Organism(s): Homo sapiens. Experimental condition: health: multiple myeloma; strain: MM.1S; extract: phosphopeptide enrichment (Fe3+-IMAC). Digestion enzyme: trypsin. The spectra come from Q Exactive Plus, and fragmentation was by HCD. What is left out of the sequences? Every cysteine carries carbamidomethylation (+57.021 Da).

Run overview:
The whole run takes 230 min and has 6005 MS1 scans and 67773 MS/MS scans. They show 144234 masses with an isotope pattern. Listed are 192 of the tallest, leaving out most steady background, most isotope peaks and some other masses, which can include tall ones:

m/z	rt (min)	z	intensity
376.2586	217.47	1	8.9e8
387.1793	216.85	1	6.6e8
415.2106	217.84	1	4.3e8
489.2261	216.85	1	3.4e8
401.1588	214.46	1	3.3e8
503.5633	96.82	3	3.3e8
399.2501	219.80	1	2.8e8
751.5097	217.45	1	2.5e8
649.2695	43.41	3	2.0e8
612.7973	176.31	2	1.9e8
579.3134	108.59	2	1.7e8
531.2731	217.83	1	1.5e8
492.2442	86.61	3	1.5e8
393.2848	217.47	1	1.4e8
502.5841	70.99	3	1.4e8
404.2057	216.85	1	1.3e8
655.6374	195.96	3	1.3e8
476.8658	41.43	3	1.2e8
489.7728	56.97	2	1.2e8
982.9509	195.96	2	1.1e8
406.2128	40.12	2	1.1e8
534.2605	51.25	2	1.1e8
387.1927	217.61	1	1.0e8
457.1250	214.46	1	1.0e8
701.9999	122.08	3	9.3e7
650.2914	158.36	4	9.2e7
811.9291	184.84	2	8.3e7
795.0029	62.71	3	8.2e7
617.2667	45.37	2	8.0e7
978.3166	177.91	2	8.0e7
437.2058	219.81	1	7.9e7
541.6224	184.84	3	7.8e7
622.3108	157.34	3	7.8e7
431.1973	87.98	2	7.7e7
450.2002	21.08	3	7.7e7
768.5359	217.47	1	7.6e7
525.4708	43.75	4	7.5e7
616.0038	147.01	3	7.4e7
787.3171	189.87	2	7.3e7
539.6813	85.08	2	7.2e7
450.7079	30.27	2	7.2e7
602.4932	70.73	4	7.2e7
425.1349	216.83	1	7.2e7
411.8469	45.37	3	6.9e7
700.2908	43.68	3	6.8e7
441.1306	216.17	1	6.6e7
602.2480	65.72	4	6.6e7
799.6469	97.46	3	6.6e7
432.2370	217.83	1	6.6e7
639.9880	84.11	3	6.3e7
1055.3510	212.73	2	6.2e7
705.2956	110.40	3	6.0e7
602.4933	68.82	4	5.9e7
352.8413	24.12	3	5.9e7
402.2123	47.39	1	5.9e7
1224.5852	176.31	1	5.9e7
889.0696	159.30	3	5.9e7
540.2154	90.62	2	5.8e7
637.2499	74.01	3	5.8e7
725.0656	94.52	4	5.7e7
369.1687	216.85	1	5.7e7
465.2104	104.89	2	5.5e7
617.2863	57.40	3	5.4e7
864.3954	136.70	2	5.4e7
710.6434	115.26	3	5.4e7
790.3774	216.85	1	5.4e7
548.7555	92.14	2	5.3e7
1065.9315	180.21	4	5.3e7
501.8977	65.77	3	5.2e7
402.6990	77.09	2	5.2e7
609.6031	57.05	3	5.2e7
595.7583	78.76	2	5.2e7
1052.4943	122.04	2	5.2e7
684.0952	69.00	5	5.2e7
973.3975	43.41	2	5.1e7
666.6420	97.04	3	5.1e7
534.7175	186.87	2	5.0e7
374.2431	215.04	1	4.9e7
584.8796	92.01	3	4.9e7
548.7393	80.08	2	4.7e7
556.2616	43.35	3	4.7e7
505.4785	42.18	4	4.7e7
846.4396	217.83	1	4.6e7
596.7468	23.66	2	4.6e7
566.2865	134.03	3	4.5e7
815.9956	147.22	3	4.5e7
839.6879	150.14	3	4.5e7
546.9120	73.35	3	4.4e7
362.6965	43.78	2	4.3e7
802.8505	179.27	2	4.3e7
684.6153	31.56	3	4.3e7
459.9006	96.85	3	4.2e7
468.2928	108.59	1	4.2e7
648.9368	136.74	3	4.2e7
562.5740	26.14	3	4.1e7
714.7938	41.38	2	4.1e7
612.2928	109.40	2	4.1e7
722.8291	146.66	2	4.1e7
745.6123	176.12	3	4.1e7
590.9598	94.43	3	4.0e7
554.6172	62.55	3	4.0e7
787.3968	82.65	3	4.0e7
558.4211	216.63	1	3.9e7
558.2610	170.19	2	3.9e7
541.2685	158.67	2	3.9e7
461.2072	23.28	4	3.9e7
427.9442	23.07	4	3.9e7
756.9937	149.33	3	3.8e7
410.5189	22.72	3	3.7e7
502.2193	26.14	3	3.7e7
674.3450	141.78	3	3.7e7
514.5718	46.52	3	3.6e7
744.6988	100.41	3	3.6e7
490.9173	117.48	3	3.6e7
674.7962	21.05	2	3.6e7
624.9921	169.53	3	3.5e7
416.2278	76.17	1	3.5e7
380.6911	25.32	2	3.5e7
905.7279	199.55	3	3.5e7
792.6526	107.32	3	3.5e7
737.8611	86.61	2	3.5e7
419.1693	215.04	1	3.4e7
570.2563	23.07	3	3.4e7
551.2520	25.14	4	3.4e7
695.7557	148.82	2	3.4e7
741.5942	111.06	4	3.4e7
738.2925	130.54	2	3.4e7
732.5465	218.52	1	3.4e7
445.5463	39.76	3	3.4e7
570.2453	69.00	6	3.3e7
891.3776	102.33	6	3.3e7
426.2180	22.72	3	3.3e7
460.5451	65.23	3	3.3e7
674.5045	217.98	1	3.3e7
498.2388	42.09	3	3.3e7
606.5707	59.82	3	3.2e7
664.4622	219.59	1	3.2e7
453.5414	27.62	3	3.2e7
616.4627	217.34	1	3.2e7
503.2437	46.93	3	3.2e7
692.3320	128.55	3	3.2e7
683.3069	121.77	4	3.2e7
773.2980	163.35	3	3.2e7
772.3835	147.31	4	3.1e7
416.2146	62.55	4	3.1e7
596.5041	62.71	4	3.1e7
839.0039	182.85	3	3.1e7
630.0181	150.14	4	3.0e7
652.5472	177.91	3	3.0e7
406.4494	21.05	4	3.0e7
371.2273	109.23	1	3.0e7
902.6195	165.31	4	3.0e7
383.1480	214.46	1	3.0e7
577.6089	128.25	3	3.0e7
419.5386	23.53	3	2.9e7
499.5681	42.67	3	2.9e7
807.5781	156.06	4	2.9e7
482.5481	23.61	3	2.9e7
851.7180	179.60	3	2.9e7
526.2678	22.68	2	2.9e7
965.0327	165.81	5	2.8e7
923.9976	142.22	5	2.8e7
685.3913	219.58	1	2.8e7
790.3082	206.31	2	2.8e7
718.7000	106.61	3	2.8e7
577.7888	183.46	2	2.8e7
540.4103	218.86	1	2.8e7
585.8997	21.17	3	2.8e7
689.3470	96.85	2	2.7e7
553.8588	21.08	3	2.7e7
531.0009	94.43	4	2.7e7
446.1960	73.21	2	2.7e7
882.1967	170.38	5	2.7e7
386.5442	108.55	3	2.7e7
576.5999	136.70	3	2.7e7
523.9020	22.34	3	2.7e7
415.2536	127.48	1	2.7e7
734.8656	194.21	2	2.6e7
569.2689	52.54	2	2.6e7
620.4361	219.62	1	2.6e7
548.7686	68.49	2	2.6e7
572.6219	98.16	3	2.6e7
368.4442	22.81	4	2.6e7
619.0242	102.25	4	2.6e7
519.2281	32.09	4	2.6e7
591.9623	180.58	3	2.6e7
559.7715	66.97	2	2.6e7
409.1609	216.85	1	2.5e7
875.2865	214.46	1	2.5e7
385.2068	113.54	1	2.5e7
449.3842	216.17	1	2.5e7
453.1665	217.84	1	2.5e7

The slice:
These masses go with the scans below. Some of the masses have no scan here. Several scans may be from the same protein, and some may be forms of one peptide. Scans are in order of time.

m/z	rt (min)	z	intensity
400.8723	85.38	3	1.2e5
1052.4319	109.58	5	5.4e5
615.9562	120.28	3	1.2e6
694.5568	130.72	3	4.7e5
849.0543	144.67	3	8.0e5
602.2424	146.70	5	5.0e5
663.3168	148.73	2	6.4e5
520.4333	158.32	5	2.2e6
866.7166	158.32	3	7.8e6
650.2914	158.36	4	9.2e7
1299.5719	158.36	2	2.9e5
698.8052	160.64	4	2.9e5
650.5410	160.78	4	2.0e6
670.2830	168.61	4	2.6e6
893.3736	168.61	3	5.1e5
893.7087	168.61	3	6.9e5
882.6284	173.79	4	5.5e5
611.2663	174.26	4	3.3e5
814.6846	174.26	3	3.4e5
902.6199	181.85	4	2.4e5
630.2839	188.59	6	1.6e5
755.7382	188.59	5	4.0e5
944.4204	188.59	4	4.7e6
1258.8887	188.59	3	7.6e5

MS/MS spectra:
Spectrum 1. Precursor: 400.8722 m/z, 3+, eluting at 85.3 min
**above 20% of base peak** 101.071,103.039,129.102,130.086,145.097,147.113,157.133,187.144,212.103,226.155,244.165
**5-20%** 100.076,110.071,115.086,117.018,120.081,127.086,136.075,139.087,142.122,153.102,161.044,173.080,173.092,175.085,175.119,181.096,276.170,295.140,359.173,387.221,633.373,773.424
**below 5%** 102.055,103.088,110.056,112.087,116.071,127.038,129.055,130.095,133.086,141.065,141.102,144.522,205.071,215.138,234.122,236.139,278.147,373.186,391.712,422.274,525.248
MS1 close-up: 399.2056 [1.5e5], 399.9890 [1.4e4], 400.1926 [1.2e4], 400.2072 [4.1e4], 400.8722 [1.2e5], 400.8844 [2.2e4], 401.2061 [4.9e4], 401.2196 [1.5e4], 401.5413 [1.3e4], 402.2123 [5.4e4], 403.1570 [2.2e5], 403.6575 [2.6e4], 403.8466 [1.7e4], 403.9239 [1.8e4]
Annotation: [(147.11, "y(1)"), (422.27, "y(3)"), (633.37, "y(5)"), (173.09, "b(2)"), (387.22, "b(4)"), (129.10, "y(1)-H2O"), (130.09, "y(1)-NH3"), (145.10, "a(2)"), (359.17, "internal PNF"), (120.08, "immonium F")]
ID: TAITT(ph)PNFKK
ID confidence: low, 60%
Competing matches: TAIT(ph)TPNFKK (very low, 5%)
The peaks do not settle the modification site.
Source protein: Nucleolar and spindle-associated protein 1 (NUSAP1, Q9BXS6), if the peptide is right

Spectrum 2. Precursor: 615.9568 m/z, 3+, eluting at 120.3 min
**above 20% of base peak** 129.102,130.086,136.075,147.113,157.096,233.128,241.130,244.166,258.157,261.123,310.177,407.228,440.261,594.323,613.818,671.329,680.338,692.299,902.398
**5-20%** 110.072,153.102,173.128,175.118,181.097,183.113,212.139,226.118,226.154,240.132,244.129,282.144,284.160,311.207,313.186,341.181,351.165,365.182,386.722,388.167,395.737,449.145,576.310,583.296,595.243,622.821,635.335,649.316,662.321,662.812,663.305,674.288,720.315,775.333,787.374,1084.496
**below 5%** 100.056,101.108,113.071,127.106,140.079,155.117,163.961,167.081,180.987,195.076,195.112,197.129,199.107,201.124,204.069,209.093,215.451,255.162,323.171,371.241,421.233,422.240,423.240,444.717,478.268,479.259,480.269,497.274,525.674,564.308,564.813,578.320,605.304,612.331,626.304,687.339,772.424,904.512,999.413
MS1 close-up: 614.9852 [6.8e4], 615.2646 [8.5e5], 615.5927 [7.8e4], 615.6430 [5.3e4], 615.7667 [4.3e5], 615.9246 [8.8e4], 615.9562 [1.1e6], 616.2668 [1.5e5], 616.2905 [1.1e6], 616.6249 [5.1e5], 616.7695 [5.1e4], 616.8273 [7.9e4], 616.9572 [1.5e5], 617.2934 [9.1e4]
Annotation: [(147.11, "y(1)"), (310.18, "y(2)"), (407.23, "y(3)"), (258.16, "b(2)"), (371.24, "b(3)"), (605.30, "b(10)++"), (662.81, "b(11)++"), (720.32, "b(12)++"), (129.10, "y(1)-H2O"), (130.09, "y(1)-NH3"), (241.13, "b(2)-NH3"), (440.26, "b(4)-H3PO4"), (395.74, "b(7)-H3PO4++"), (613.82, "b(11)-H3PO4++"), (671.33, "b(12)-H3PO4++"), (583.30, "parent-H3PO4+++"), (195.11, "internal PP"), (233.13, "internal PY-CO"), (261.12, "internal PY"), (101.11, "immonium K"), (136.08, "immonium Y")]
ID: TRLS(ph)PPRASYDDPYK
ID confidence: very high, 98%
Source protein: RNA-binding protein 14 (RBM14, Q96PK6)

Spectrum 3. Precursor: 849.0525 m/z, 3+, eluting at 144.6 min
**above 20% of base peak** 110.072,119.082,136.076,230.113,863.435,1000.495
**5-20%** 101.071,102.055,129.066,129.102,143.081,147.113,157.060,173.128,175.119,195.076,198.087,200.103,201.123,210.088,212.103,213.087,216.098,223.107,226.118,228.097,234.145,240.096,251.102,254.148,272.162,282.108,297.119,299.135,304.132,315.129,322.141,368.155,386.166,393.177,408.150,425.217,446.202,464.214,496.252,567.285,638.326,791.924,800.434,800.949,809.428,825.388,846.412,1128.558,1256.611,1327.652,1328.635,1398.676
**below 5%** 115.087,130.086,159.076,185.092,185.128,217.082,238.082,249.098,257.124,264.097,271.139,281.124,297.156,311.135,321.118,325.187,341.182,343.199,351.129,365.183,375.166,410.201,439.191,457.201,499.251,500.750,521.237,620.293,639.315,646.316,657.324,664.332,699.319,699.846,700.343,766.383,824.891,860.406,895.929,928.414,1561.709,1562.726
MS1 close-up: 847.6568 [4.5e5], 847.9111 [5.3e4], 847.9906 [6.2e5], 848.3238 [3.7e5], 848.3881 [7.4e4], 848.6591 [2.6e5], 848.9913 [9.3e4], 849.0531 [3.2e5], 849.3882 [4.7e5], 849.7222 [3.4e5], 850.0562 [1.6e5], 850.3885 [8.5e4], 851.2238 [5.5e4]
Annotation: [(175.12, "y(1)"), (425.22, "y(3)"), (496.25, "y(4)"), (567.29, "y(5)"), (638.33, "y(6)"), (766.38, "y(7)"), (863.44, "y(8)"), (1000.50, "y(9)"), (500.75, "y(9)++"), (1128.56, "y(10)"), (1256.61, "y(11)"), (1327.65, "y(12)"), (664.33, "y(12)++"), (1398.68, "y(13)"), (699.85, "y(13)++"), (824.89, "y(15)++"), (860.41, "y(16)++"), (895.93, "y(17)++"), (230.11, "b(2)"), (846.41, "y(8)-NH3"), (620.29, "y(11)-NH3++"), (212.10, "b(2)-H2O"), (213.09, "b(2)-NH3"), (299.14, "b(3)-H2O"), (386.17, "b(4)-H2O"), (457.20, "b(5)-H2O"), (657.32, "b(7)-H3PO4"), (115.09, "internal AA-CO"), (143.08, "internal AA"), (159.08, "internal SA"), (185.13, "internal LA"), (198.09, "internal QS-H2O"), (200.10, "internal AQ"), (216.10, "internal QS"), (223.11, "internal SY-CO"), (226.12, "internal PQ"), (251.10, "internal SY"), (257.12, "internal QQ"), (271.14, "internal AAQ"), (297.16, "internal PQA"), (322.14, "internal ASY"), (343.20, "internal LAAS"), (393.18, "internal AASY"), (101.07, "immonium Q"), (110.07, "immonium H"), (136.08, "immonium Y"), (700.34, "y(13)++ 13C"), (825.39, "y(15)++ 13C")]
ID: TQSSAS(ph)LAASYAAQQHPQAAASYR
ID confidence: low, 50%
Competing matches: TQS(ph)SASLAASYAAQQHPQAAASYR (very low, 30%); TQSS(ph)ASLAASYAAQQHPQAAASYR (very low, 20%)
The peaks do not settle the modification site.
Source protein: RNA-binding protein 14 (RBM14, Q96PK6)

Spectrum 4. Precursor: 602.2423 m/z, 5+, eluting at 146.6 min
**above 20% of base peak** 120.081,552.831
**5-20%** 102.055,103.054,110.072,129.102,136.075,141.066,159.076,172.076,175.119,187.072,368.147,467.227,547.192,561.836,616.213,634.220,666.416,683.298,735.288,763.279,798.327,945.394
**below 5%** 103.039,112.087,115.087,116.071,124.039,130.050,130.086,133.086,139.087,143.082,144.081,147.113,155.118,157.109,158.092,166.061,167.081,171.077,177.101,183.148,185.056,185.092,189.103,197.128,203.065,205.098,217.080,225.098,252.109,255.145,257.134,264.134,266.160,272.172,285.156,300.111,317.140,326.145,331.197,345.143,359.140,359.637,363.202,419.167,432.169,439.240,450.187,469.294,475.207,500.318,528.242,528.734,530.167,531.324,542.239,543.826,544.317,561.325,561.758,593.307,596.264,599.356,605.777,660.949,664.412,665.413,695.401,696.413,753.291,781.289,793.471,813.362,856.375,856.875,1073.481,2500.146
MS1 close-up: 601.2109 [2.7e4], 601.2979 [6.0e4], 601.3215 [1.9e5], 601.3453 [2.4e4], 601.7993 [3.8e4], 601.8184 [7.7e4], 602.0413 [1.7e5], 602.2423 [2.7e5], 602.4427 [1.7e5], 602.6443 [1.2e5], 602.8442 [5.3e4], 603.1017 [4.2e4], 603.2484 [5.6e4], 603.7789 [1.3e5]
Annotation: [(175.12, "y(1)"), (467.23, "y(3)"), (596.26, "y(4)"), (683.30, "y(5)"), (798.33, "y(6)"), (945.39, "y(7)"), (1073.48, "y(8)"), (605.78, "y(9)++"), (542.24, "y(12)+++"), (856.38, "y(13)++"), (317.14, "b(2)"), (159.08, "b(2)++"), (432.17, "b(3)"), (547.19, "b(4)"), (634.22, "b(5)"), (781.29, "b(6)"), (157.11, "y(1)-H2O"), (158.09, "y(1)-NH3"), (528.24, "y(8)-H2O++"), (528.73, "y(8)-NH3++"), (300.11, "b(2)-NH3"), (530.17, "b(4)-NH3"), (616.21, "b(5)-H2O"), (763.28, "b(6)-H2O"), (177.10, "internal FG-CO"), (185.06, "internal DS-H2O"), (187.07, "internal GE"), (203.07, "internal DS"), (205.10, "internal FG"), (217.08, "internal SE"), (225.10, "internal SH"), (252.11, "internal HN"), (266.16, "internal HK"), (102.06, "immonium E"), (110.07, "immonium H"), (112.09, "immonium R-NH3"), (120.08, "immonium F"), (136.08, "immonium Y"), (856.88, "y(13)++ 13C")]
ID: CRDDSFFGET(ph)SHNYHKFDSEYER isolated at M+1
ID confidence: moderate, 65%
Competing matches: CRDDSFFGETS(ph)HNYHKFDSEYER isolated at M+1 (very low, 20%); CRDDS(ph)FFGETSHNYHKFDSEYER isolated at M+1 (very low, 5%)
The peaks do not settle the modification site.
Source protein: Matrin-3 (MATR3, P43243)

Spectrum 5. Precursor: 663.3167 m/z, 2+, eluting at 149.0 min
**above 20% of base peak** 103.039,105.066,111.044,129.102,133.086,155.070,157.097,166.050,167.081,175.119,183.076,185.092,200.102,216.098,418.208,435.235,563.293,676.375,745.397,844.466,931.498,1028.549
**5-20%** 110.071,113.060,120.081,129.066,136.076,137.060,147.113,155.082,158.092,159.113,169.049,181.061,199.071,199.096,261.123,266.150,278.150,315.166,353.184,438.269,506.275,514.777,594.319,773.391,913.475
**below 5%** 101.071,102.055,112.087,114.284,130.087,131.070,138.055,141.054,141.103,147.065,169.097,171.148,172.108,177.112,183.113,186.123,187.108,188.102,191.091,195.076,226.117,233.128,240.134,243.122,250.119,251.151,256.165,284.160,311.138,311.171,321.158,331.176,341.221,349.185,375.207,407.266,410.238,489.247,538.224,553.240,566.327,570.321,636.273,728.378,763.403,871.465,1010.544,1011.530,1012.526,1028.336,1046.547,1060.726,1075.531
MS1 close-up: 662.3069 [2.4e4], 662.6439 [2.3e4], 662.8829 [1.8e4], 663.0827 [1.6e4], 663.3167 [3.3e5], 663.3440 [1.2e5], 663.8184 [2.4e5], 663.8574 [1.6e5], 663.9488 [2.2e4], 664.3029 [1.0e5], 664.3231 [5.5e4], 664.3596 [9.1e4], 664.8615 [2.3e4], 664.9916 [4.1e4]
Annotation: [(175.12, "y(1)"), (435.24, "y(3)"), (506.28, "y(4)"), (563.29, "y(5)"), (676.38, "y(6)"), (200.10, "b(2)"), (158.09, "y(1)-NH3"), (321.16, "y(2)-NH3"), (418.21, "y(3)-NH3"), (489.25, "y(4)-NH3"), (745.40, "y(7)-H3PO4"), (844.47, "y(8)-H3PO4"), (931.50, "y(9)-H3PO4"), (1028.55, "y(10)-H3PO4"), (514.78, "y(10)-H3PO4++"), (183.08, "b(2)-NH3"), (172.11, "a(2)"), (129.07, "internal GA"), (141.10, "internal AP-CO"), (157.10, "internal PS-CO"), (159.11, "internal SV-CO"), (167.08, "internal PS-H2O"), (169.10, "internal AP"), (185.09, "internal PS"), (187.11, "internal SV"), (226.12, "internal QP"), (233.13, "internal PY-CO"), (261.12, "internal PY"), (266.15, "internal PSV-H2O"), (284.16, "internal PSV"), (101.07, "immonium Q"), (112.09, "immonium R-NH3"), (136.08, "immonium Y")]
ID: AQPSVS(ph)LGAPYR
ID confidence: very high, 98%
Source protein: RNA-binding protein 14 (RBM14, Q96PK6)

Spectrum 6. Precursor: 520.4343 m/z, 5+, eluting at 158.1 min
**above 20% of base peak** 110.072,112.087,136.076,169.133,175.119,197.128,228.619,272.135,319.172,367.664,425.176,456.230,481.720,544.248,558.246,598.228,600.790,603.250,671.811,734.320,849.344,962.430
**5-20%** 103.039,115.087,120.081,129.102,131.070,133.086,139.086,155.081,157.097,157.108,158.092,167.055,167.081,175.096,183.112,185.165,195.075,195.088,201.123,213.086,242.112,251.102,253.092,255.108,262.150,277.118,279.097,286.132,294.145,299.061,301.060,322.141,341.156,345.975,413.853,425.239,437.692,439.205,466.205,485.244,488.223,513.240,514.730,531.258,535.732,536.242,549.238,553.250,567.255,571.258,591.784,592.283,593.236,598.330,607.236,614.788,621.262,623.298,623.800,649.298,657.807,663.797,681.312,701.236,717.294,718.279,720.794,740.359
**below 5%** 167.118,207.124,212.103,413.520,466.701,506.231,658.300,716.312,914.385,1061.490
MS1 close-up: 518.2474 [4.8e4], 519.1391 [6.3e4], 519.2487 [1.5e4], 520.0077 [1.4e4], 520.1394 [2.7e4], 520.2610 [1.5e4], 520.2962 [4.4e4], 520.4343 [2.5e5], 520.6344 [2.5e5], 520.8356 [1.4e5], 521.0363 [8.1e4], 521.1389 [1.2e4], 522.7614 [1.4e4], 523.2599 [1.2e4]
Annotation: [(175.12, "y(1)"), (262.15, "y(2)"), (319.17, "y(3)"), (456.23, "y(4)"), (228.62, "y(4)++"), (571.26, "y(5)"), (286.13, "y(5)++"), (734.32, "y(6)"), (367.66, "y(6)++"), (849.34, "y(7)"), (425.18, "y(7)++"), (962.43, "y(8)"), (481.72, "y(8)++"), (1061.49, "y(9)"), (531.26, "y(9)++"), (272.14, "b(2)"), (607.24, "b(10)++"), (720.79, "b(12)++"), (157.11, "y(1)-H2O"), (158.09, "y(1)-NH3"), (439.21, "y(4)-NH3"), (553.25, "y(5)-H2O"), (716.31, "y(6)-H2O"), (717.29, "y(6)-NH3"), (255.11, "b(2)-NH3"), (341.16, "b(3)-H3PO4"), (488.22, "b(4)-H3PO4"), (603.25, "b(5)-H3PO4"), (718.28, "b(6)-H3PO4"), (437.69, "b(7)-H3PO4++"), (466.21, "b(8)-H3PO4++"), (514.73, "b(9)-H3PO4++"), (558.25, "b(10)-H3PO4++"), (598.23, "b(10)-H2O++"), (614.79, "b(11)-H3PO4++"), (671.81, "b(12)-H3PO4++"), (155.08, "internal GP"), (169.13, "internal PV-CO"), (183.11, "internal SL-H2O"), (195.09, "internal HG"), (197.13, "internal PV"), (201.12, "internal SL"), (212.10, "internal NP"), (242.11, "internal GPS"), (251.10, "internal DY-CO"), (253.09, "internal DH"), (279.10, "internal DY"), (425.24, "internal PVLD"), (110.07, "immonium H"), (112.09, "immonium R-NH3"), (120.08, "immonium F"), (136.08, "immonium Y")]
ID: RDS(ph)FDDRGPSLNPVLDYDHGSR
ID confidence: very high, 99%
Source protein: Matrin-3 (MATR3, P43243)

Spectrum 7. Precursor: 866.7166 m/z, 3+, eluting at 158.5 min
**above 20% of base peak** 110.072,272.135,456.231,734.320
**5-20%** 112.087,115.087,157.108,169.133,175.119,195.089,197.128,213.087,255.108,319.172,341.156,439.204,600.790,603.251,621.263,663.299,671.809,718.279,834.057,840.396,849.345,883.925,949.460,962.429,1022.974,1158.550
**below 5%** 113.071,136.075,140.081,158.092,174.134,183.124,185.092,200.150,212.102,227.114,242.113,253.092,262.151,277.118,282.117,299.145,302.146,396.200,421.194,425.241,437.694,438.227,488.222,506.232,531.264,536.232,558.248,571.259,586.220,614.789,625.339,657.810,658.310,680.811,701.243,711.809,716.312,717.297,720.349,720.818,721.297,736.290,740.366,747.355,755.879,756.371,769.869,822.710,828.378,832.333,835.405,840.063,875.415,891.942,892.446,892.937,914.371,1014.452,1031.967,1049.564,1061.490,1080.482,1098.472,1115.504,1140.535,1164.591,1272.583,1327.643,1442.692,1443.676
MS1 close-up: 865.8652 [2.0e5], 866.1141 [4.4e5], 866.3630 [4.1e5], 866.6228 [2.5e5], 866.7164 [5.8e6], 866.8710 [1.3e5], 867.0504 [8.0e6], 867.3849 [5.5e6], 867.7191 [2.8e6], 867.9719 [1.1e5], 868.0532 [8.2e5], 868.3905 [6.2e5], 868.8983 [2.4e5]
The same neutral mass as scan 6, in a different charge state and at about the same time. Shared peaks include that scan's y(2), y(3), y(4), y(5), y(6), y(7), y(8) and y(9).
Annotation: [(175.12, "y(1)"), (262.15, "y(2)"), (319.17, "y(3)"), (456.23, "y(4)"), (571.26, "y(5)"), (734.32, "y(6)"), (849.35, "y(7)"), (962.43, "y(8)"), (1061.49, "y(9)"), (1158.55, "y(10)"), (1272.58, "y(11)"), (891.94, "y(16)++"), (949.46, "y(17)++"), (272.14, "b(2)"), (1014.45, "b(17)++"), (157.11, "y(1)-H2O"), (158.09, "y(1)-NH3"), (302.15, "y(3)-NH3"), (438.23, "y(4)-H2O"), (439.20, "y(4)-NH3"), (716.31, "y(6)-H2O"), (717.30, "y(6)-NH3"), (832.33, "y(7)-NH3"), (1140.54, "y(10)-H2O"), (255.11, "b(2)-NH3"), (341.16, "b(3)-H3PO4"), (488.22, "b(4)-H3PO4"), (603.25, "b(5)-H3PO4"), (718.28, "b(6)-H3PO4"), (437.69, "b(7)-H3PO4++"), (558.25, "b(10)-H3PO4++"), (614.79, "b(11)-H3PO4++"), (671.81, "b(12)-H3PO4++"), (769.87, "b(14)-H3PO4++"), (883.93, "b(16)-H3PO4++"), (1022.97, "b(18)-H3PO4++"), (834.06, "parent-H3PO4+++"), (169.13, "internal PV-CO"), (185.09, "internal PS"), (195.09, "internal HG"), (197.13, "internal PV"), (212.10, "internal NP"), (242.11, "internal GPS"), (253.09, "internal DH"), (282.12, "internal HGS"), (425.24, "internal PVLD"), (110.07, "immonium H"), (112.09, "immonium R-NH3"), (136.08, "immonium Y"), (892.45, "y(16)++ 13C")]
ID: RDS(ph)FDDRGPSLNPVLDYDHGSR
ID confidence: very high, 98%
Source protein: Matrin-3 (MATR3, P43243)

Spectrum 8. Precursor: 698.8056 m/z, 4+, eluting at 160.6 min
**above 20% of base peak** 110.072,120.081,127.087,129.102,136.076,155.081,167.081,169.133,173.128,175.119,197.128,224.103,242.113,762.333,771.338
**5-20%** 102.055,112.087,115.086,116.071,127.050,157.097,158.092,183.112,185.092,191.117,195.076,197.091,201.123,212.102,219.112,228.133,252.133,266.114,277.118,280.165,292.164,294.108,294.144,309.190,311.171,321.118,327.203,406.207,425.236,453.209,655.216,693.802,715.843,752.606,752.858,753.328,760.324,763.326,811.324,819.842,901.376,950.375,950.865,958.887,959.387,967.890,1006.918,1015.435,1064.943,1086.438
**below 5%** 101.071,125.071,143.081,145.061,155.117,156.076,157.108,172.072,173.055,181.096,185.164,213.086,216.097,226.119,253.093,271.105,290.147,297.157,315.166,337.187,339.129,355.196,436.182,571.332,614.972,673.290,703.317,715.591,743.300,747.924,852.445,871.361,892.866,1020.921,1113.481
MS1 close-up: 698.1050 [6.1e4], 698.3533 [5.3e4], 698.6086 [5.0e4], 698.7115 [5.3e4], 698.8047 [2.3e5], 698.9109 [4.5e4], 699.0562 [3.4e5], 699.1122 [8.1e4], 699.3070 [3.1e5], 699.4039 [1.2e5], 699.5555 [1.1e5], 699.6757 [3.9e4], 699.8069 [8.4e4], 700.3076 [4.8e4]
Annotation: [(175.12, "y(1)"), (290.15, "y(2)"), (453.21, "y(3)"), (673.29, "y(5)"), (760.32, "y(6)"), (811.32, "y(13)++"), (950.38, "y(15)++"), (155.08, "b(2)"), (242.11, "b(3)"), (355.20, "b(4)"), (157.11, "y(1)-H2O"), (158.09, "y(1)-NH3"), (436.18, "y(3)-NH3"), (743.30, "y(6)-NH3"), (871.36, "y(7)-H2O"), (1086.44, "y(9)-H3PO4"), (693.80, "y(12)-H3PO4++"), (762.33, "y(13)-H3PO4++"), (819.84, "y(14)-H3PO4++"), (901.38, "y(15)-H3PO4++"), (958.89, "y(16)-H3PO4++"), (1015.44, "y(17)-H3PO4++"), (1113.48, "y(19)-H3PO4++"), (224.10, "b(3)-H2O"), (337.19, "b(4)-H2O"), (127.09, "a(2)"), (327.20, "a(4)"), (127.05, "internal GS-H2O"), (145.06, "internal GS"), (157.10, "internal PS-CO"), (167.08, "internal PS-H2O"), (169.13, "internal PV-CO"), (173.13, "internal SL-CO"), (183.11, "internal SL-H2O"), (185.09, "internal PS"), (197.13, "internal PV"), (201.12, "internal SL"), (212.10, "internal NP"), (228.13, "internal LN"), (253.09, "internal DH"), (297.16, "internal SLN-H2O"), (311.17, "internal NPV"), (315.17, "internal SLN"), (425.24, "internal PVLD"), (101.07, "immonium Q"), (102.06, "immonium E"), (110.07, "immonium H"), (112.09, "immonium R-NH3"), (136.08, "immonium Y"), (959.39, "y(16)-H3PO4++ 13C")]
ID: GPSLNPVLDYDHGSRS(ph)QESGYYDR
ID confidence: moderate, 65%
Competing matches: GPSLNPVLDYDHGS(ph)RSQESGYYDR (very low, 30%)
The peaks do not settle the modification site.
Source protein: Matrin-3 (MATR3, P43243)

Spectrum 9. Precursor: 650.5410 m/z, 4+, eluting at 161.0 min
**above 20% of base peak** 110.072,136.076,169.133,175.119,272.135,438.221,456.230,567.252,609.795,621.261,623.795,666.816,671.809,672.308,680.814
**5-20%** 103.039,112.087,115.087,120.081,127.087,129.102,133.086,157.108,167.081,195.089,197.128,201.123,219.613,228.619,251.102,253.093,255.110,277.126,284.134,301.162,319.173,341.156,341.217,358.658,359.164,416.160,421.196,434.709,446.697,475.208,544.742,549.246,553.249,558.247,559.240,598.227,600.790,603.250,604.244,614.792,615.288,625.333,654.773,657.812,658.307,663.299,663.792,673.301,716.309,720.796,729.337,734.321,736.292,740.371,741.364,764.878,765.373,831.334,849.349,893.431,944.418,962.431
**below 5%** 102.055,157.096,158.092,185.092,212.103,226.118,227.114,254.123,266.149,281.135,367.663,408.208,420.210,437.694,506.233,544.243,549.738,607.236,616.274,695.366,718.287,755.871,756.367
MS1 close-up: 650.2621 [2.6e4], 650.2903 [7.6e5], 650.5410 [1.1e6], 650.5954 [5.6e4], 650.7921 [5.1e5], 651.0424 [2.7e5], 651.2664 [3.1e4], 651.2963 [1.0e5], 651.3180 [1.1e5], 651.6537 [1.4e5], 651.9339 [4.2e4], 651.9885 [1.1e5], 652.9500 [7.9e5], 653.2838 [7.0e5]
Annotation: [(175.12, "y(1)"), (319.17, "y(3)"), (456.23, "y(4)"), (228.62, "y(4)++"), (734.32, "y(6)"), (367.66, "y(6)++"), (849.35, "y(7)"), (962.43, "y(8)"), (272.14, "b(2)"), (359.16, "b(3)"), (506.23, "b(4)"), (621.26, "b(5)"), (736.29, "b(6)"), (446.70, "b(7)++"), (475.21, "b(8)++"), (607.24, "b(10)++"), (720.80, "b(12)++"), (157.11, "y(1)-H2O"), (158.09, "y(1)-NH3"), (301.16, "y(3)-H2O"), (438.22, "y(4)-H2O"), (219.61, "y(4)-H2O++"), (553.25, "y(5)-H2O"), (277.13, "y(5)-H2O++"), (716.31, "y(6)-H2O"), (358.66, "y(6)-H2O++"), (831.33, "y(7)-H2O"), (944.42, "y(8)-H2O"), (254.12, "b(2)-H2O"), (255.11, "b(2)-NH3"), (341.16, "b(3)-H2O"), (603.25, "b(5)-H2O"), (437.69, "b(7)-H2O++"), (558.25, "b(10)-H3PO4++"), (598.23, "b(10)-H2O++"), (614.79, "b(11)-H3PO4++"), (654.77, "b(11)-H2O++"), (671.81, "b(12)-H3PO4++"), (169.13, "internal PV-CO"), (195.09, "internal HG"), (197.13, "internal PV"), (212.10, "internal NP"), (253.09, "internal DH"), (110.07, "immonium H"), (112.09, "immonium R-NH3"), (120.08, "immonium F"), (136.08, "immonium Y"), (672.31, "b(12)-H3PO4++ 13C")]
ID: RDSFDDRGPS(ph)LNPVLDYDHGSR isolated at M+1
ID confidence: moderate, 70%
Competing matches: RDSFDDRGPSLNPVLDYDHGS(ph)R isolated at M+1 (very low, 25%)
The peaks do not settle the modification site.
Source protein: Matrin-3 (MATR3, P43243)

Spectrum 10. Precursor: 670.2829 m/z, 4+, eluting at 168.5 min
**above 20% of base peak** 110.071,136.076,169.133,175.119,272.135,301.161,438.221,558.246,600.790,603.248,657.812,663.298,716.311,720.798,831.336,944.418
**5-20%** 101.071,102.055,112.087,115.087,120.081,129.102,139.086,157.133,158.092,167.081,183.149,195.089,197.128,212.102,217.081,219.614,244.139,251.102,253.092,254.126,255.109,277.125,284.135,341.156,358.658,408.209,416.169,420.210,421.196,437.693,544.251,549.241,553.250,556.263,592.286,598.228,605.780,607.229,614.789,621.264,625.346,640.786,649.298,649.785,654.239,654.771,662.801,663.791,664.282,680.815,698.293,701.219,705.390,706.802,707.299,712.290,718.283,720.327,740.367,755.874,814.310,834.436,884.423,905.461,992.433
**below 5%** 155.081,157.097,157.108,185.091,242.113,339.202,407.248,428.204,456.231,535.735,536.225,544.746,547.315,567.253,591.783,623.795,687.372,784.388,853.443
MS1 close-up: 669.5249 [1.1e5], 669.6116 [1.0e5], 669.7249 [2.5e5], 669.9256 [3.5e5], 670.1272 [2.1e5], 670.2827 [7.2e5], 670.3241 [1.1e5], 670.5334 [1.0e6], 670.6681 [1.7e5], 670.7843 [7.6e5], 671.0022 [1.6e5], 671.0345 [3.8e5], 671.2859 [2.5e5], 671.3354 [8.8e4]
Compared with scan 6, this peptide measures about 79.97 Da heavier. The peaks in common include scan 6's b(2), b(10)++, b(12)++ and y(1).
Annotation: [(175.12, "y(1)"), (272.14, "b(2)"), (607.23, "b(10)++"), (720.80, "b(12)++"), (157.11, "y(1)-H2O"), (158.09, "y(1)-NH3"), (301.16, "y(3)-H3PO4"), (438.22, "y(4)-H3PO4"), (219.61, "y(4)-H3PO4++"), (553.25, "y(5)-H3PO4"), (277.13, "y(5)-H3PO4++"), (716.31, "y(6)-H3PO4"), (358.66, "y(6)-H3PO4++"), (831.34, "y(7)-H3PO4"), (416.17, "y(7)-H3PO4++"), (944.42, "y(8)-H3PO4"), (254.13, "b(2)-H2O"), (255.11, "b(2)-NH3"), (341.16, "b(3)-H3PO4"), (603.25, "b(5)-H3PO4"), (718.28, "b(6)-H3PO4"), (437.69, "b(7)-H3PO4++"), (558.25, "b(10)-H3PO4++"), (598.23, "b(10)-H2O++"), (614.79, "b(11)-H3PO4++"), (654.77, "b(11)-H2O++"), (712.29, "b(12)-NH3++"), (244.14, "a(2)"), (155.08, "internal GP"), (157.10, "internal PS-CO"), (167.08, "internal PS-H2O"), (169.13, "internal PV-CO"), (185.09, "internal PS"), (195.09, "internal HG"), (197.13, "internal PV"), (212.10, "internal NP"), (242.11, "internal GPS"), (253.09, "internal DH"), (110.07, "immonium H"), (112.09, "immonium R-NH3"), (120.08, "immonium F"), (136.08, "immonium Y")]
ID: RDS(ph)FDDRGPSLNPVLDYDHGS(ph)R
ID confidence: high, 95%
Source protein: Matrin-3 (MATR3, P43243)

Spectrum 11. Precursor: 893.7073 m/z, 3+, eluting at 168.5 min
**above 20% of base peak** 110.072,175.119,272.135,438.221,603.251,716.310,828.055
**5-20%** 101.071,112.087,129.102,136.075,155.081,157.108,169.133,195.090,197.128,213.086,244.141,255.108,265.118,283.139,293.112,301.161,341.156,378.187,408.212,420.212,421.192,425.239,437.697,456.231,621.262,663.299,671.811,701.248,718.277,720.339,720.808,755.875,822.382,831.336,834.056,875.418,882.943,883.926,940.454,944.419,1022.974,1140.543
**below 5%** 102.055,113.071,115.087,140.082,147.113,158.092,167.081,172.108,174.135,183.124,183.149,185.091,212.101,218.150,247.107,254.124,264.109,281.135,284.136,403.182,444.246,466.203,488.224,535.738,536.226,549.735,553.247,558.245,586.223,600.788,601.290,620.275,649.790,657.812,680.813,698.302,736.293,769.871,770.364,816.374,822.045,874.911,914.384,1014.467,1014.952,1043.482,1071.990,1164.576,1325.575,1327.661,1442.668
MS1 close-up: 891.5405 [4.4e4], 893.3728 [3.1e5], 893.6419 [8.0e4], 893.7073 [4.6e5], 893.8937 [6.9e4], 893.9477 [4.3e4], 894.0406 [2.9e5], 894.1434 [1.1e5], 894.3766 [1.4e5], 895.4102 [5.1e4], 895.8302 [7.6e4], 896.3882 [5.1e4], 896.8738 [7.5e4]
Annotation: [(175.12, "y(1)"), (272.14, "b(2)"), (720.81, "b(12)++"), (875.42, "b(15)++"), (157.11, "y(1)-H2O"), (158.09, "y(1)-NH3"), (301.16, "y(3)-H3PO4"), (438.22, "y(4)-H3PO4"), (553.25, "y(5)-H3PO4"), (716.31, "y(6)-H3PO4"), (831.34, "y(7)-H3PO4"), (944.42, "y(8)-H3PO4"), (1043.48, "y(9)-H3PO4"), (1140.54, "y(10)-H3PO4"), (816.37, "y(14)-H2O++"), (882.94, "y(16)-H3PO4++"), (940.45, "y(17)-H3PO4++"), (254.12, "b(2)-H2O"), (255.11, "b(2)-NH3"), (341.16, "b(3)-H3PO4"), (488.22, "b(4)-H3PO4"), (603.25, "b(5)-H3PO4"), (718.28, "b(6)-H3PO4"), (437.70, "b(7)-H3PO4++"), (466.20, "b(8)-H3PO4++"), (558.25, "b(10)-H3PO4++"), (671.81, "b(12)-H3PO4++"), (720.34, "b(13)-H3PO4++"), (769.87, "b(14)-H3PO4++"), (883.93, "b(16)-H3PO4++"), (1022.97, "b(18)-H3PO4++"), (244.14, "a(2)"), (155.08, "internal GP"), (167.08, "internal PS-H2O"), (169.13, "internal PV-CO"), (185.09, "internal PS"), (195.09, "internal HG"), (197.13, "internal PV"), (212.10, "internal NP"), (425.24, "internal PVLD"), (110.07, "immonium H"), (112.09, "immonium R-NH3"), (136.08, "immonium Y")]
ID: RDS(ph)FDDRGPSLNPVLDYDHGS(ph)R isolated at M+1
ID confidence: very high, 99%
Source protein: Matrin-3 (MATR3, P43243)

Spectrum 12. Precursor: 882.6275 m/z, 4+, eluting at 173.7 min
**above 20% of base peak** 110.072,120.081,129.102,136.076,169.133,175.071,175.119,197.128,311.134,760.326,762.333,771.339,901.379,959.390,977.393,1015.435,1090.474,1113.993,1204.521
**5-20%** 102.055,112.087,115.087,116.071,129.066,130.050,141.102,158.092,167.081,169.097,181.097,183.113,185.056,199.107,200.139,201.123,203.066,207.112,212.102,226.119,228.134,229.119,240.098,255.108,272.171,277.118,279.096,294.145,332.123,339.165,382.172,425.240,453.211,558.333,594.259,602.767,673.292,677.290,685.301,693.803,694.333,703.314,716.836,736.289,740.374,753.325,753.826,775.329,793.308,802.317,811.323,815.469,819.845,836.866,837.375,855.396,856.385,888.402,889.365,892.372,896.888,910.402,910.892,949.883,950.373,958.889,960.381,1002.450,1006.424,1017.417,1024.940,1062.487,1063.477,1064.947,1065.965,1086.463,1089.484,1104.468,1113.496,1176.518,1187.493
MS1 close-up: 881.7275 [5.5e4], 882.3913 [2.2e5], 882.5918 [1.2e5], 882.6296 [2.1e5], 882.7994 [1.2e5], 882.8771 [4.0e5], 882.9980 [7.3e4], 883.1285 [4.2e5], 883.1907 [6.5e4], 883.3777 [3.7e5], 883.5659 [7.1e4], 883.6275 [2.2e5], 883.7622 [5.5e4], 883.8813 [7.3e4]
Annotation: [(175.12, "y(1)"), (453.21, "y(3)"), (673.29, "y(5)"), (760.33, "y(6)"), (889.37, "y(7)"), (1017.42, "y(8)"), (1104.47, "y(9)"), (811.32, "y(13)++"), (950.37, "y(15)++"), (775.33, "y(19)+++"), (203.07, "b(2)"), (736.29, "b(6)"), (793.31, "b(7)"), (977.39, "b(9)"), (1090.47, "b(10)"), (1204.52, "b(11)"), (602.77, "b(11)++"), (158.09, "y(1)-NH3"), (1086.46, "y(9)-H2O"), (693.80, "y(12)-H3PO4++"), (762.33, "y(13)-H3PO4++"), (802.32, "y(13)-H2O++"), (819.85, "y(14)-H3PO4++"), (901.38, "y(15)-H3PO4++"), (958.89, "y(16)-H3PO4++"), (1015.44, "y(17)-H3PO4++"), (1113.50, "y(19)-H3PO4++"), (185.06, "b(2)-H2O"), (332.12, "b(3)-H2O"), (959.39, "b(9)-H2O"), (960.38, "b(9)-NH3"), (1187.49, "b(11)-NH3"), (594.26, "b(11)-NH3++"), (175.07, "a(2)"), (1062.49, "a(10)"), (169.13, "internal PV-CO"), (183.11, "internal SL-H2O"), (197.13, "internal PV"), (200.14, "internal LN-CO"), (201.12, "internal SL"), (212.10, "internal NP"), (228.13, "internal LN"), (229.12, "internal LD"), (279.10, "internal DY"), (425.24, "internal PVLD"), (102.06, "immonium E"), (110.07, "immonium H"), (112.09, "immonium R-NH3"), (120.08, "immonium F"), (136.08, "immonium Y"), (1113.99, "y(19)-H3PO4++ 13C")]
ID: DSFDDRGPSLNPVLDYDHGS(ph)RSQESGYYDR
ID confidence: low, 60%
Competing matches: DSFDDRGPSLNPVLDYDHGSRS(ph)QESGYYDR (low, 40%)
The peaks do not settle the modification site.
Source protein: Matrin-3 (MATR3, P43243)

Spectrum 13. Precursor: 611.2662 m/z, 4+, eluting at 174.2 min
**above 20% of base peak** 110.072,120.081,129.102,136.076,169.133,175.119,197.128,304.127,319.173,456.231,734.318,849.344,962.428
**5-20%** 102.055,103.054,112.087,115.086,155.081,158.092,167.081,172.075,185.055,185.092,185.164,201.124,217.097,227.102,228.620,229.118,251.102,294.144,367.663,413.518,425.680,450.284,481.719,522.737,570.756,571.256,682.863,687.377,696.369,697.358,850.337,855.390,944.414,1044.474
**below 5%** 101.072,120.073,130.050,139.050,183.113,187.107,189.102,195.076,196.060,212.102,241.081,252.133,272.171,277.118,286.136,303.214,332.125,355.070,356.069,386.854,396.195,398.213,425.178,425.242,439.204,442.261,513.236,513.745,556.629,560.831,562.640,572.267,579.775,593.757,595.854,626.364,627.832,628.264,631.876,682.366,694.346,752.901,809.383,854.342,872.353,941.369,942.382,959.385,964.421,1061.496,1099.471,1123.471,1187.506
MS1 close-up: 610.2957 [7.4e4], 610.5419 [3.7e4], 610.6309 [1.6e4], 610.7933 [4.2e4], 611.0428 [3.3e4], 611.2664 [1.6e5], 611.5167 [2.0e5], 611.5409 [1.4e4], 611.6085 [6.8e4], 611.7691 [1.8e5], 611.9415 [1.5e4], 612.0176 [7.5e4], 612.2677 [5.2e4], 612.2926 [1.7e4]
Against scan 7, this peptide measures about 156.09 Da lighter. Recurring here: that scan's y(1), y(3), y(4), y(5), y(6), y(7), y(8) and y(9).
Annotation: [(175.12, "y(1)"), (319.17, "y(3)"), (456.23, "y(4)"), (228.62, "y(4)++"), (571.26, "y(5)"), (286.14, "y(5)++"), (734.32, "y(6)"), (367.66, "y(6)++"), (849.34, "y(7)"), (425.18, "y(7)++"), (962.43, "y(8)"), (481.72, "y(8)++"), (1061.50, "y(9)"), (579.78, "y(10)++"), (386.85, "y(10)+++"), (158.09, "y(1)-NH3"), (439.20, "y(4)-NH3"), (944.41, "y(8)-H2O"), (1044.47, "y(9)-NH3"), (522.74, "y(9)-NH3++"), (185.06, "b(2)-H3PO4"), (332.13, "b(3)-H3PO4"), (872.35, "b(8)-H3PO4"), (959.39, "b(9)-H3PO4"), (593.76, "b(11)-H3PO4++"), (155.08, "internal GP"), (167.08, "internal PS-H2O"), (169.13, "internal PV-CO"), (183.11, "internal SL-H2O"), (185.09, "internal PS"), (197.13, "internal PV"), (201.12, "internal SL"), (212.10, "internal NP"), (229.12, "internal LD"), (398.21, "internal RGPS"), (110.07, "immonium H"), (112.09, "immonium R-NH3"), (120.08, "immonium F"), (136.08, "immonium Y")]
ID: DS(ph)FDDRGPSLNPVLDYDHGSR
ID confidence: high, 85%
Competing matches: DSFDDRGPS(ph)LNPVLDYDHGSR (very low, 10%)
The peaks do not settle the modification site.
Source protein: Matrin-3 (MATR3, P43243)

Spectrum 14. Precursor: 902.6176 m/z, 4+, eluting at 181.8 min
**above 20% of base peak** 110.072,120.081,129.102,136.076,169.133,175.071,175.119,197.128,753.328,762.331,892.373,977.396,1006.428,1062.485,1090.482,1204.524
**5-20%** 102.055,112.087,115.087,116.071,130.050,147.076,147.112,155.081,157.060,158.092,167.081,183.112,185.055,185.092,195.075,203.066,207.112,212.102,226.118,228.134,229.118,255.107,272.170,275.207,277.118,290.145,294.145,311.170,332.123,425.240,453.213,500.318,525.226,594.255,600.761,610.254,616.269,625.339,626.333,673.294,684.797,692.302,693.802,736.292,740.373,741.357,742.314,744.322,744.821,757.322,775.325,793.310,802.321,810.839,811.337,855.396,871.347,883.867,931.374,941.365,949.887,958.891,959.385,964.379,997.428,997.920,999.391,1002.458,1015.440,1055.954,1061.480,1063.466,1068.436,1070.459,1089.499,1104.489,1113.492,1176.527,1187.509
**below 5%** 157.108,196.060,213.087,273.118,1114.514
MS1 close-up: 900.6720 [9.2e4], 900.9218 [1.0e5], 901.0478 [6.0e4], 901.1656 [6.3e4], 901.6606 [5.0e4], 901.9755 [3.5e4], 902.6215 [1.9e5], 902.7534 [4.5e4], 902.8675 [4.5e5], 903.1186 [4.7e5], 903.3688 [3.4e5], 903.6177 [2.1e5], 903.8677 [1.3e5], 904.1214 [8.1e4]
Annotation: [(175.12, "y(1)"), (290.15, "y(2)"), (453.21, "y(3)"), (616.27, "y(4)"), (673.29, "y(5)"), (203.07, "b(2)"), (736.29, "b(6)"), (793.31, "b(7)"), (977.40, "b(9)"), (1090.48, "b(10)"), (1204.52, "b(11)"), (157.11, "y(1)-H2O"), (158.09, "y(1)-NH3"), (273.12, "y(2)-NH3"), (742.31, "y(6)-H3PO4"), (693.80, "y(12)-H3PO4++"), (762.33, "y(13)-H3PO4++"), (802.32, "y(13)-H2O++"), (941.37, "y(15)-H3PO4++"), (185.06, "b(2)-H2O"), (332.12, "b(3)-H2O"), (959.39, "b(9)-H2O"), (594.26, "b(11)-NH3++"), (175.07, "a(2)"), (1062.49, "a(10)"), (1176.53, "a(11)"), (155.08, "internal GP"), (167.08, "internal PS-H2O"), (169.13, "internal PV-CO"), (185.09, "internal PS"), (197.13, "internal PV"), (212.10, "internal NP"), (228.13, "internal LN"), (229.12, "internal LD"), (311.17, "internal NPV"), (425.24, "internal PVLD"), (102.06, "immonium E"), (110.07, "immonium H"), (112.09, "immonium R-NH3"), (120.08, "immonium F"), (136.08, "immonium Y")]
ID: DSFDDRGPSLNPVLDY(ph)DHGSRSQES(ph)GYYDR
ID confidence: low, 60%
Competing matches: DSFDDRGPSLNPVLDYDHGSRS(ph)QES(ph)GYYDR (very low, 15%); DSFDDRGPSLNPVLDYDHGS(ph)RSQES(ph)GYYDR (very low, 15%)
The peaks do not settle the modification site.
Source protein: Matrin-3 (MATR3, P43243)

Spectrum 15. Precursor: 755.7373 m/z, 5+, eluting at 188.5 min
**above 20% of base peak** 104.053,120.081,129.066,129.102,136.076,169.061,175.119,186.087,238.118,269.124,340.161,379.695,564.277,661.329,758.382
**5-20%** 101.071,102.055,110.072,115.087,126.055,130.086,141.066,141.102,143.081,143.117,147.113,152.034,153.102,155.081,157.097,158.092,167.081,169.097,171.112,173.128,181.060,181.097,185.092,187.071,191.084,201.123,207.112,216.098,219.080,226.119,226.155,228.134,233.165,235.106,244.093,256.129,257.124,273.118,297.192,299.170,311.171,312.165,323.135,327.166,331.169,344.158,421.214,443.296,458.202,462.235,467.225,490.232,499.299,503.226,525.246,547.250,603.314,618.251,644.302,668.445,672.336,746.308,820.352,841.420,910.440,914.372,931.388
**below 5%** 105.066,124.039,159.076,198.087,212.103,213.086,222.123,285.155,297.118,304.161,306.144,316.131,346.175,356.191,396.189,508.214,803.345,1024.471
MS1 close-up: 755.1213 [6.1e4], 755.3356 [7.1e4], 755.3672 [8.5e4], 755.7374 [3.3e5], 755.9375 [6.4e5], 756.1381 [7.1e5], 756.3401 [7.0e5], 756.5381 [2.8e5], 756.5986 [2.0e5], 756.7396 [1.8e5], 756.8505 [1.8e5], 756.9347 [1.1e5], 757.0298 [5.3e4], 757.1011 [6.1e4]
Annotation: [(175.12, "y(1)"), (304.16, "y(2)"), (467.23, "y(3)"), (564.28, "y(4)"), (661.33, "y(5)"), (331.17, "y(5)++"), (758.38, "y(6)"), (379.70, "y(6)++"), (186.09, "b(2)"), (340.16, "b(4)"), (525.25, "b(6)"), (931.39, "b(10)"), (547.25, "y(4)-NH3"), (644.30, "y(5)-NH3"), (841.42, "y(7)-H3PO4"), (421.21, "y(7)-H3PO4++"), (169.06, "b(2)-NH3"), (323.14, "b(4)-NH3"), (508.21, "b(6)-NH3"), (914.37, "b(10)-NH3"), (158.09, "a(2)"), (312.17, "a(4)"), (115.09, "internal AA-CO"), (129.07, "internal GA"), (141.07, "internal SA-H2O"), (143.08, "internal AA"), (143.12, "internal AV-CO"), (155.08, "internal PG"), (157.10, "internal PS-CO"), (159.08, "internal SA"), (167.08, "internal PS-H2O"), (171.11, "internal AV"), (173.13, "internal LS-CO"), (185.09, "internal PS"), (191.08, "internal SM-CO"), (198.09, "internal SQ-H2O"), (201.12, "internal LS"), (207.11, "internal AY-CO"), (216.10, "internal SQ"), (219.08, "internal SM"), (226.12, "internal QP"), (228.13, "internal GAV"), (235.11, "internal AY"), (238.12, "internal PSA-H2O"), (244.09, "internal DGA"), (256.13, "internal PSA"), (257.12, "internal AGQ"), (269.12, "internal PGN"), (273.12, "internal SQG"), (285.16, "internal VAN"), (299.17, "internal GAVA"), (306.14, "internal AAY"), (327.17, "internal PSAA"), (344.16, "internal SQGA"), (356.19, "internal QGAV"), (490.23, "internal PSAAY"), (503.23, "internal PGNAY"), (603.31, "internal PSAAYL"), (618.25, "internal PGNAYD"), (101.07, "immonium Q"), (102.06, "immonium E"), (104.05, "immonium M"), (136.08, "immonium Y")]
ID: GQPGNAYDGAGQPSAAYLSMSQGAVANANST(ph)PPPYER
ID confidence: high, 85%
Source protein: RNA-binding protein 14 (RBM14, Q96PK6)

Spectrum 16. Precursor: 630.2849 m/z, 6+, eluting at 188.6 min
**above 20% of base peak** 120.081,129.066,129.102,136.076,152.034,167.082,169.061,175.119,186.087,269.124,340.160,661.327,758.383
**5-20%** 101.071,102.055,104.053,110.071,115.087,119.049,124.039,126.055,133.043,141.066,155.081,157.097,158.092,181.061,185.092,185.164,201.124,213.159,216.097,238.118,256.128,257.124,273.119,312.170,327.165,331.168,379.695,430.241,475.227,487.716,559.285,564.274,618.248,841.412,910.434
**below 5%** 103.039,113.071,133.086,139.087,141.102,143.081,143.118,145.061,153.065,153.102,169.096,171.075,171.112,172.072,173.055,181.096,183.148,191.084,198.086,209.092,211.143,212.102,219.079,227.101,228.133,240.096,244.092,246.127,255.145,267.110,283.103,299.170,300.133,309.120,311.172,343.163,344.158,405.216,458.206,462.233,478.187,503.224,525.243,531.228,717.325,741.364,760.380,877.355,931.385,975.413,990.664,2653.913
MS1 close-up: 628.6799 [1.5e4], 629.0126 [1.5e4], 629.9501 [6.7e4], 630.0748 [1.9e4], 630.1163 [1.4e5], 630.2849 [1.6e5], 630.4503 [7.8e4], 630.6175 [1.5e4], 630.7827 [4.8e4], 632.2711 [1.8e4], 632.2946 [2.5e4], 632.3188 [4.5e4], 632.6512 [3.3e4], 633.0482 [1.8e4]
Annotation: [(175.12, "y(1)"), (564.27, "y(4)"), (661.33, "y(5)"), (331.17, "y(5)++"), (758.38, "y(6)"), (379.70, "y(6)++"), (186.09, "b(2)"), (340.16, "b(4)"), (525.24, "b(6)"), (931.39, "b(10)"), (741.36, "y(6)-NH3"), (841.41, "y(7)-H3PO4"), (169.06, "b(2)-NH3"), (158.09, "a(2)"), (255.15, "a(3)"), (115.09, "internal AA-CO"), (129.07, "internal GA"), (143.08, "internal AA"), (143.12, "internal AV-CO"), (145.06, "internal DG-CO"), (155.08, "internal PG"), (157.10, "internal PS-CO"), (167.08, "internal PS-H2O"), (171.11, "internal AV"), (172.07, "internal GN"), (173.06, "internal DG"), (185.09, "internal PS"), (191.08, "internal SM-CO"), (198.09, "internal SQ-H2O"), (201.12, "internal LS"), (216.10, "internal SQ"), (219.08, "internal SM"), (228.13, "internal GAV"), (238.12, "internal PSA-H2O"), (244.09, "internal DGA"), (256.13, "internal PSA"), (257.12, "internal AGQ"), (269.12, "internal PGN"), (273.12, "internal SQG"), (299.17, "internal GAVA"), (327.17, "internal PSAA"), (344.16, "internal SQGA"), (503.22, "internal PGNAY"), (618.25, "internal PGNAYD"), (101.07, "immonium Q"), (102.06, "immonium E"), (104.05, "immonium M"), (136.08, "immonium Y")]
ID: GQPGNAYDGAGQPSAAYLSMSQGAVANANST(ph)PPPYER isolated at M+2
ID confidence: low, 60%
Competing matches: GQPGNAYDGAGQPSAAY(ph)LSMSQGAVANANSTPPPYER isolated at M+2 (very low, 5%); GQPGNAYDGAGQPSAAYLSMSQGAVANANS(ph)TPPPYER isolated at M+2 (very low, 5%); GQPGNAYDGAGQPS(ph)AAYLSMSQGAVANANSTPPPYER isolated at M+2 (very low, 5%)
The peaks do not settle the modification site.
Source protein: RNA-binding protein 14 (RBM14, Q96PK6)

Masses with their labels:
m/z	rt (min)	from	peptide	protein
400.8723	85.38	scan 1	TAITT(ph)PNFKK (uncertain)	NUSAP1, if the peptide is right
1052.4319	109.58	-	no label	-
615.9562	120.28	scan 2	TRLS(ph)PPRASYDDPYK	RBM14
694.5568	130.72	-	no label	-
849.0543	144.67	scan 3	TQSSAS(ph)LAASYAAQQHPQAAASYR (site uncertain)	RBM14
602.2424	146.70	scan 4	CRDDSFFGET(ph)SHNYHKFDSEYER isolated at M+1 (site uncertain)	MATR3
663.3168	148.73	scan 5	AQPSVS(ph)LGAPYR	RBM14
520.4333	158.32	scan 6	RDS(ph)FDDRGPSLNPVLDYDHGSR	MATR3
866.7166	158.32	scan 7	RDS(ph)FDDRGPSLNPVLDYDHGSR	MATR3
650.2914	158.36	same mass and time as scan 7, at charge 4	RDS(ph)FDDRGPSLNPVLDYDHGSR	MATR3
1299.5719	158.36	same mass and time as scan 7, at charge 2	RDS(ph)FDDRGPSLNPVLDYDHGSR	MATR3
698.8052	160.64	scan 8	GPSLNPVLDYDHGSRS(ph)QESGYYDR (site uncertain)	MATR3
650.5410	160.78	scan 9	RDSFDDRGPS(ph)LNPVLDYDHGSR isolated at M+1 (site uncertain)	MATR3
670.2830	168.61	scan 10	RDS(ph)FDDRGPSLNPVLDYDHGS(ph)R	MATR3
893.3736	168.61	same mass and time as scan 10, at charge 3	RDS(ph)FDDRGPSLNPVLDYDHGS(ph)R	MATR3
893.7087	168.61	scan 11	RDS(ph)FDDRGPSLNPVLDYDHGS(ph)R isolated at M+1	MATR3
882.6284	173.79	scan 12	DSFDDRGPSLNPVLDYDHGS(ph)RSQESGYYDR (site uncertain)	MATR3
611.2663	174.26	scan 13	DS(ph)FDDRGPSLNPVLDYDHGSR (site uncertain)	MATR3
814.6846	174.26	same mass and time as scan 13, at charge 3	DS(ph)FDDRGPSLNPVLDYDHGSR (site uncertain)	MATR3
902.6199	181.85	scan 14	DSFDDRGPSLNPVLDY(ph)DHGSRSQES(ph)GYYDR (site uncertain)	MATR3
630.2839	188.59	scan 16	GQPGNAYDGAGQPSAAYLSMSQGAVANANST(ph)PPPYER isolated at M+2 (site uncertain)	RBM14
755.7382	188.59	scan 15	GQPGNAYDGAGQPSAAYLSMSQGAVANANST(ph)PPPYER	RBM14
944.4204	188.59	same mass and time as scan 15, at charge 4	GQPGNAYDGAGQPSAAYLSMSQGAVANANST(ph)PPPYER	RBM14
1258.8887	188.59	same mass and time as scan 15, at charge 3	GQPGNAYDGAGQPSAAYLSMSQGAVANANST(ph)PPPYER	RBM14

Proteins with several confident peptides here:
- Scans 2, 3, 5, 15 and 16: 4 peptides of RNA-binding protein 14 (RBM14, Q96PK6). These scans cover residues 275-286 and 518-593 of its 669 residues.
- Scans 4, 6, 7, 8, 9, 10, 11, 12, 13 and 14: 5 peptides of Matrin-3 (MATR3, P43243). These scans cover residues 186-216 and 230-252 of its 847 residues.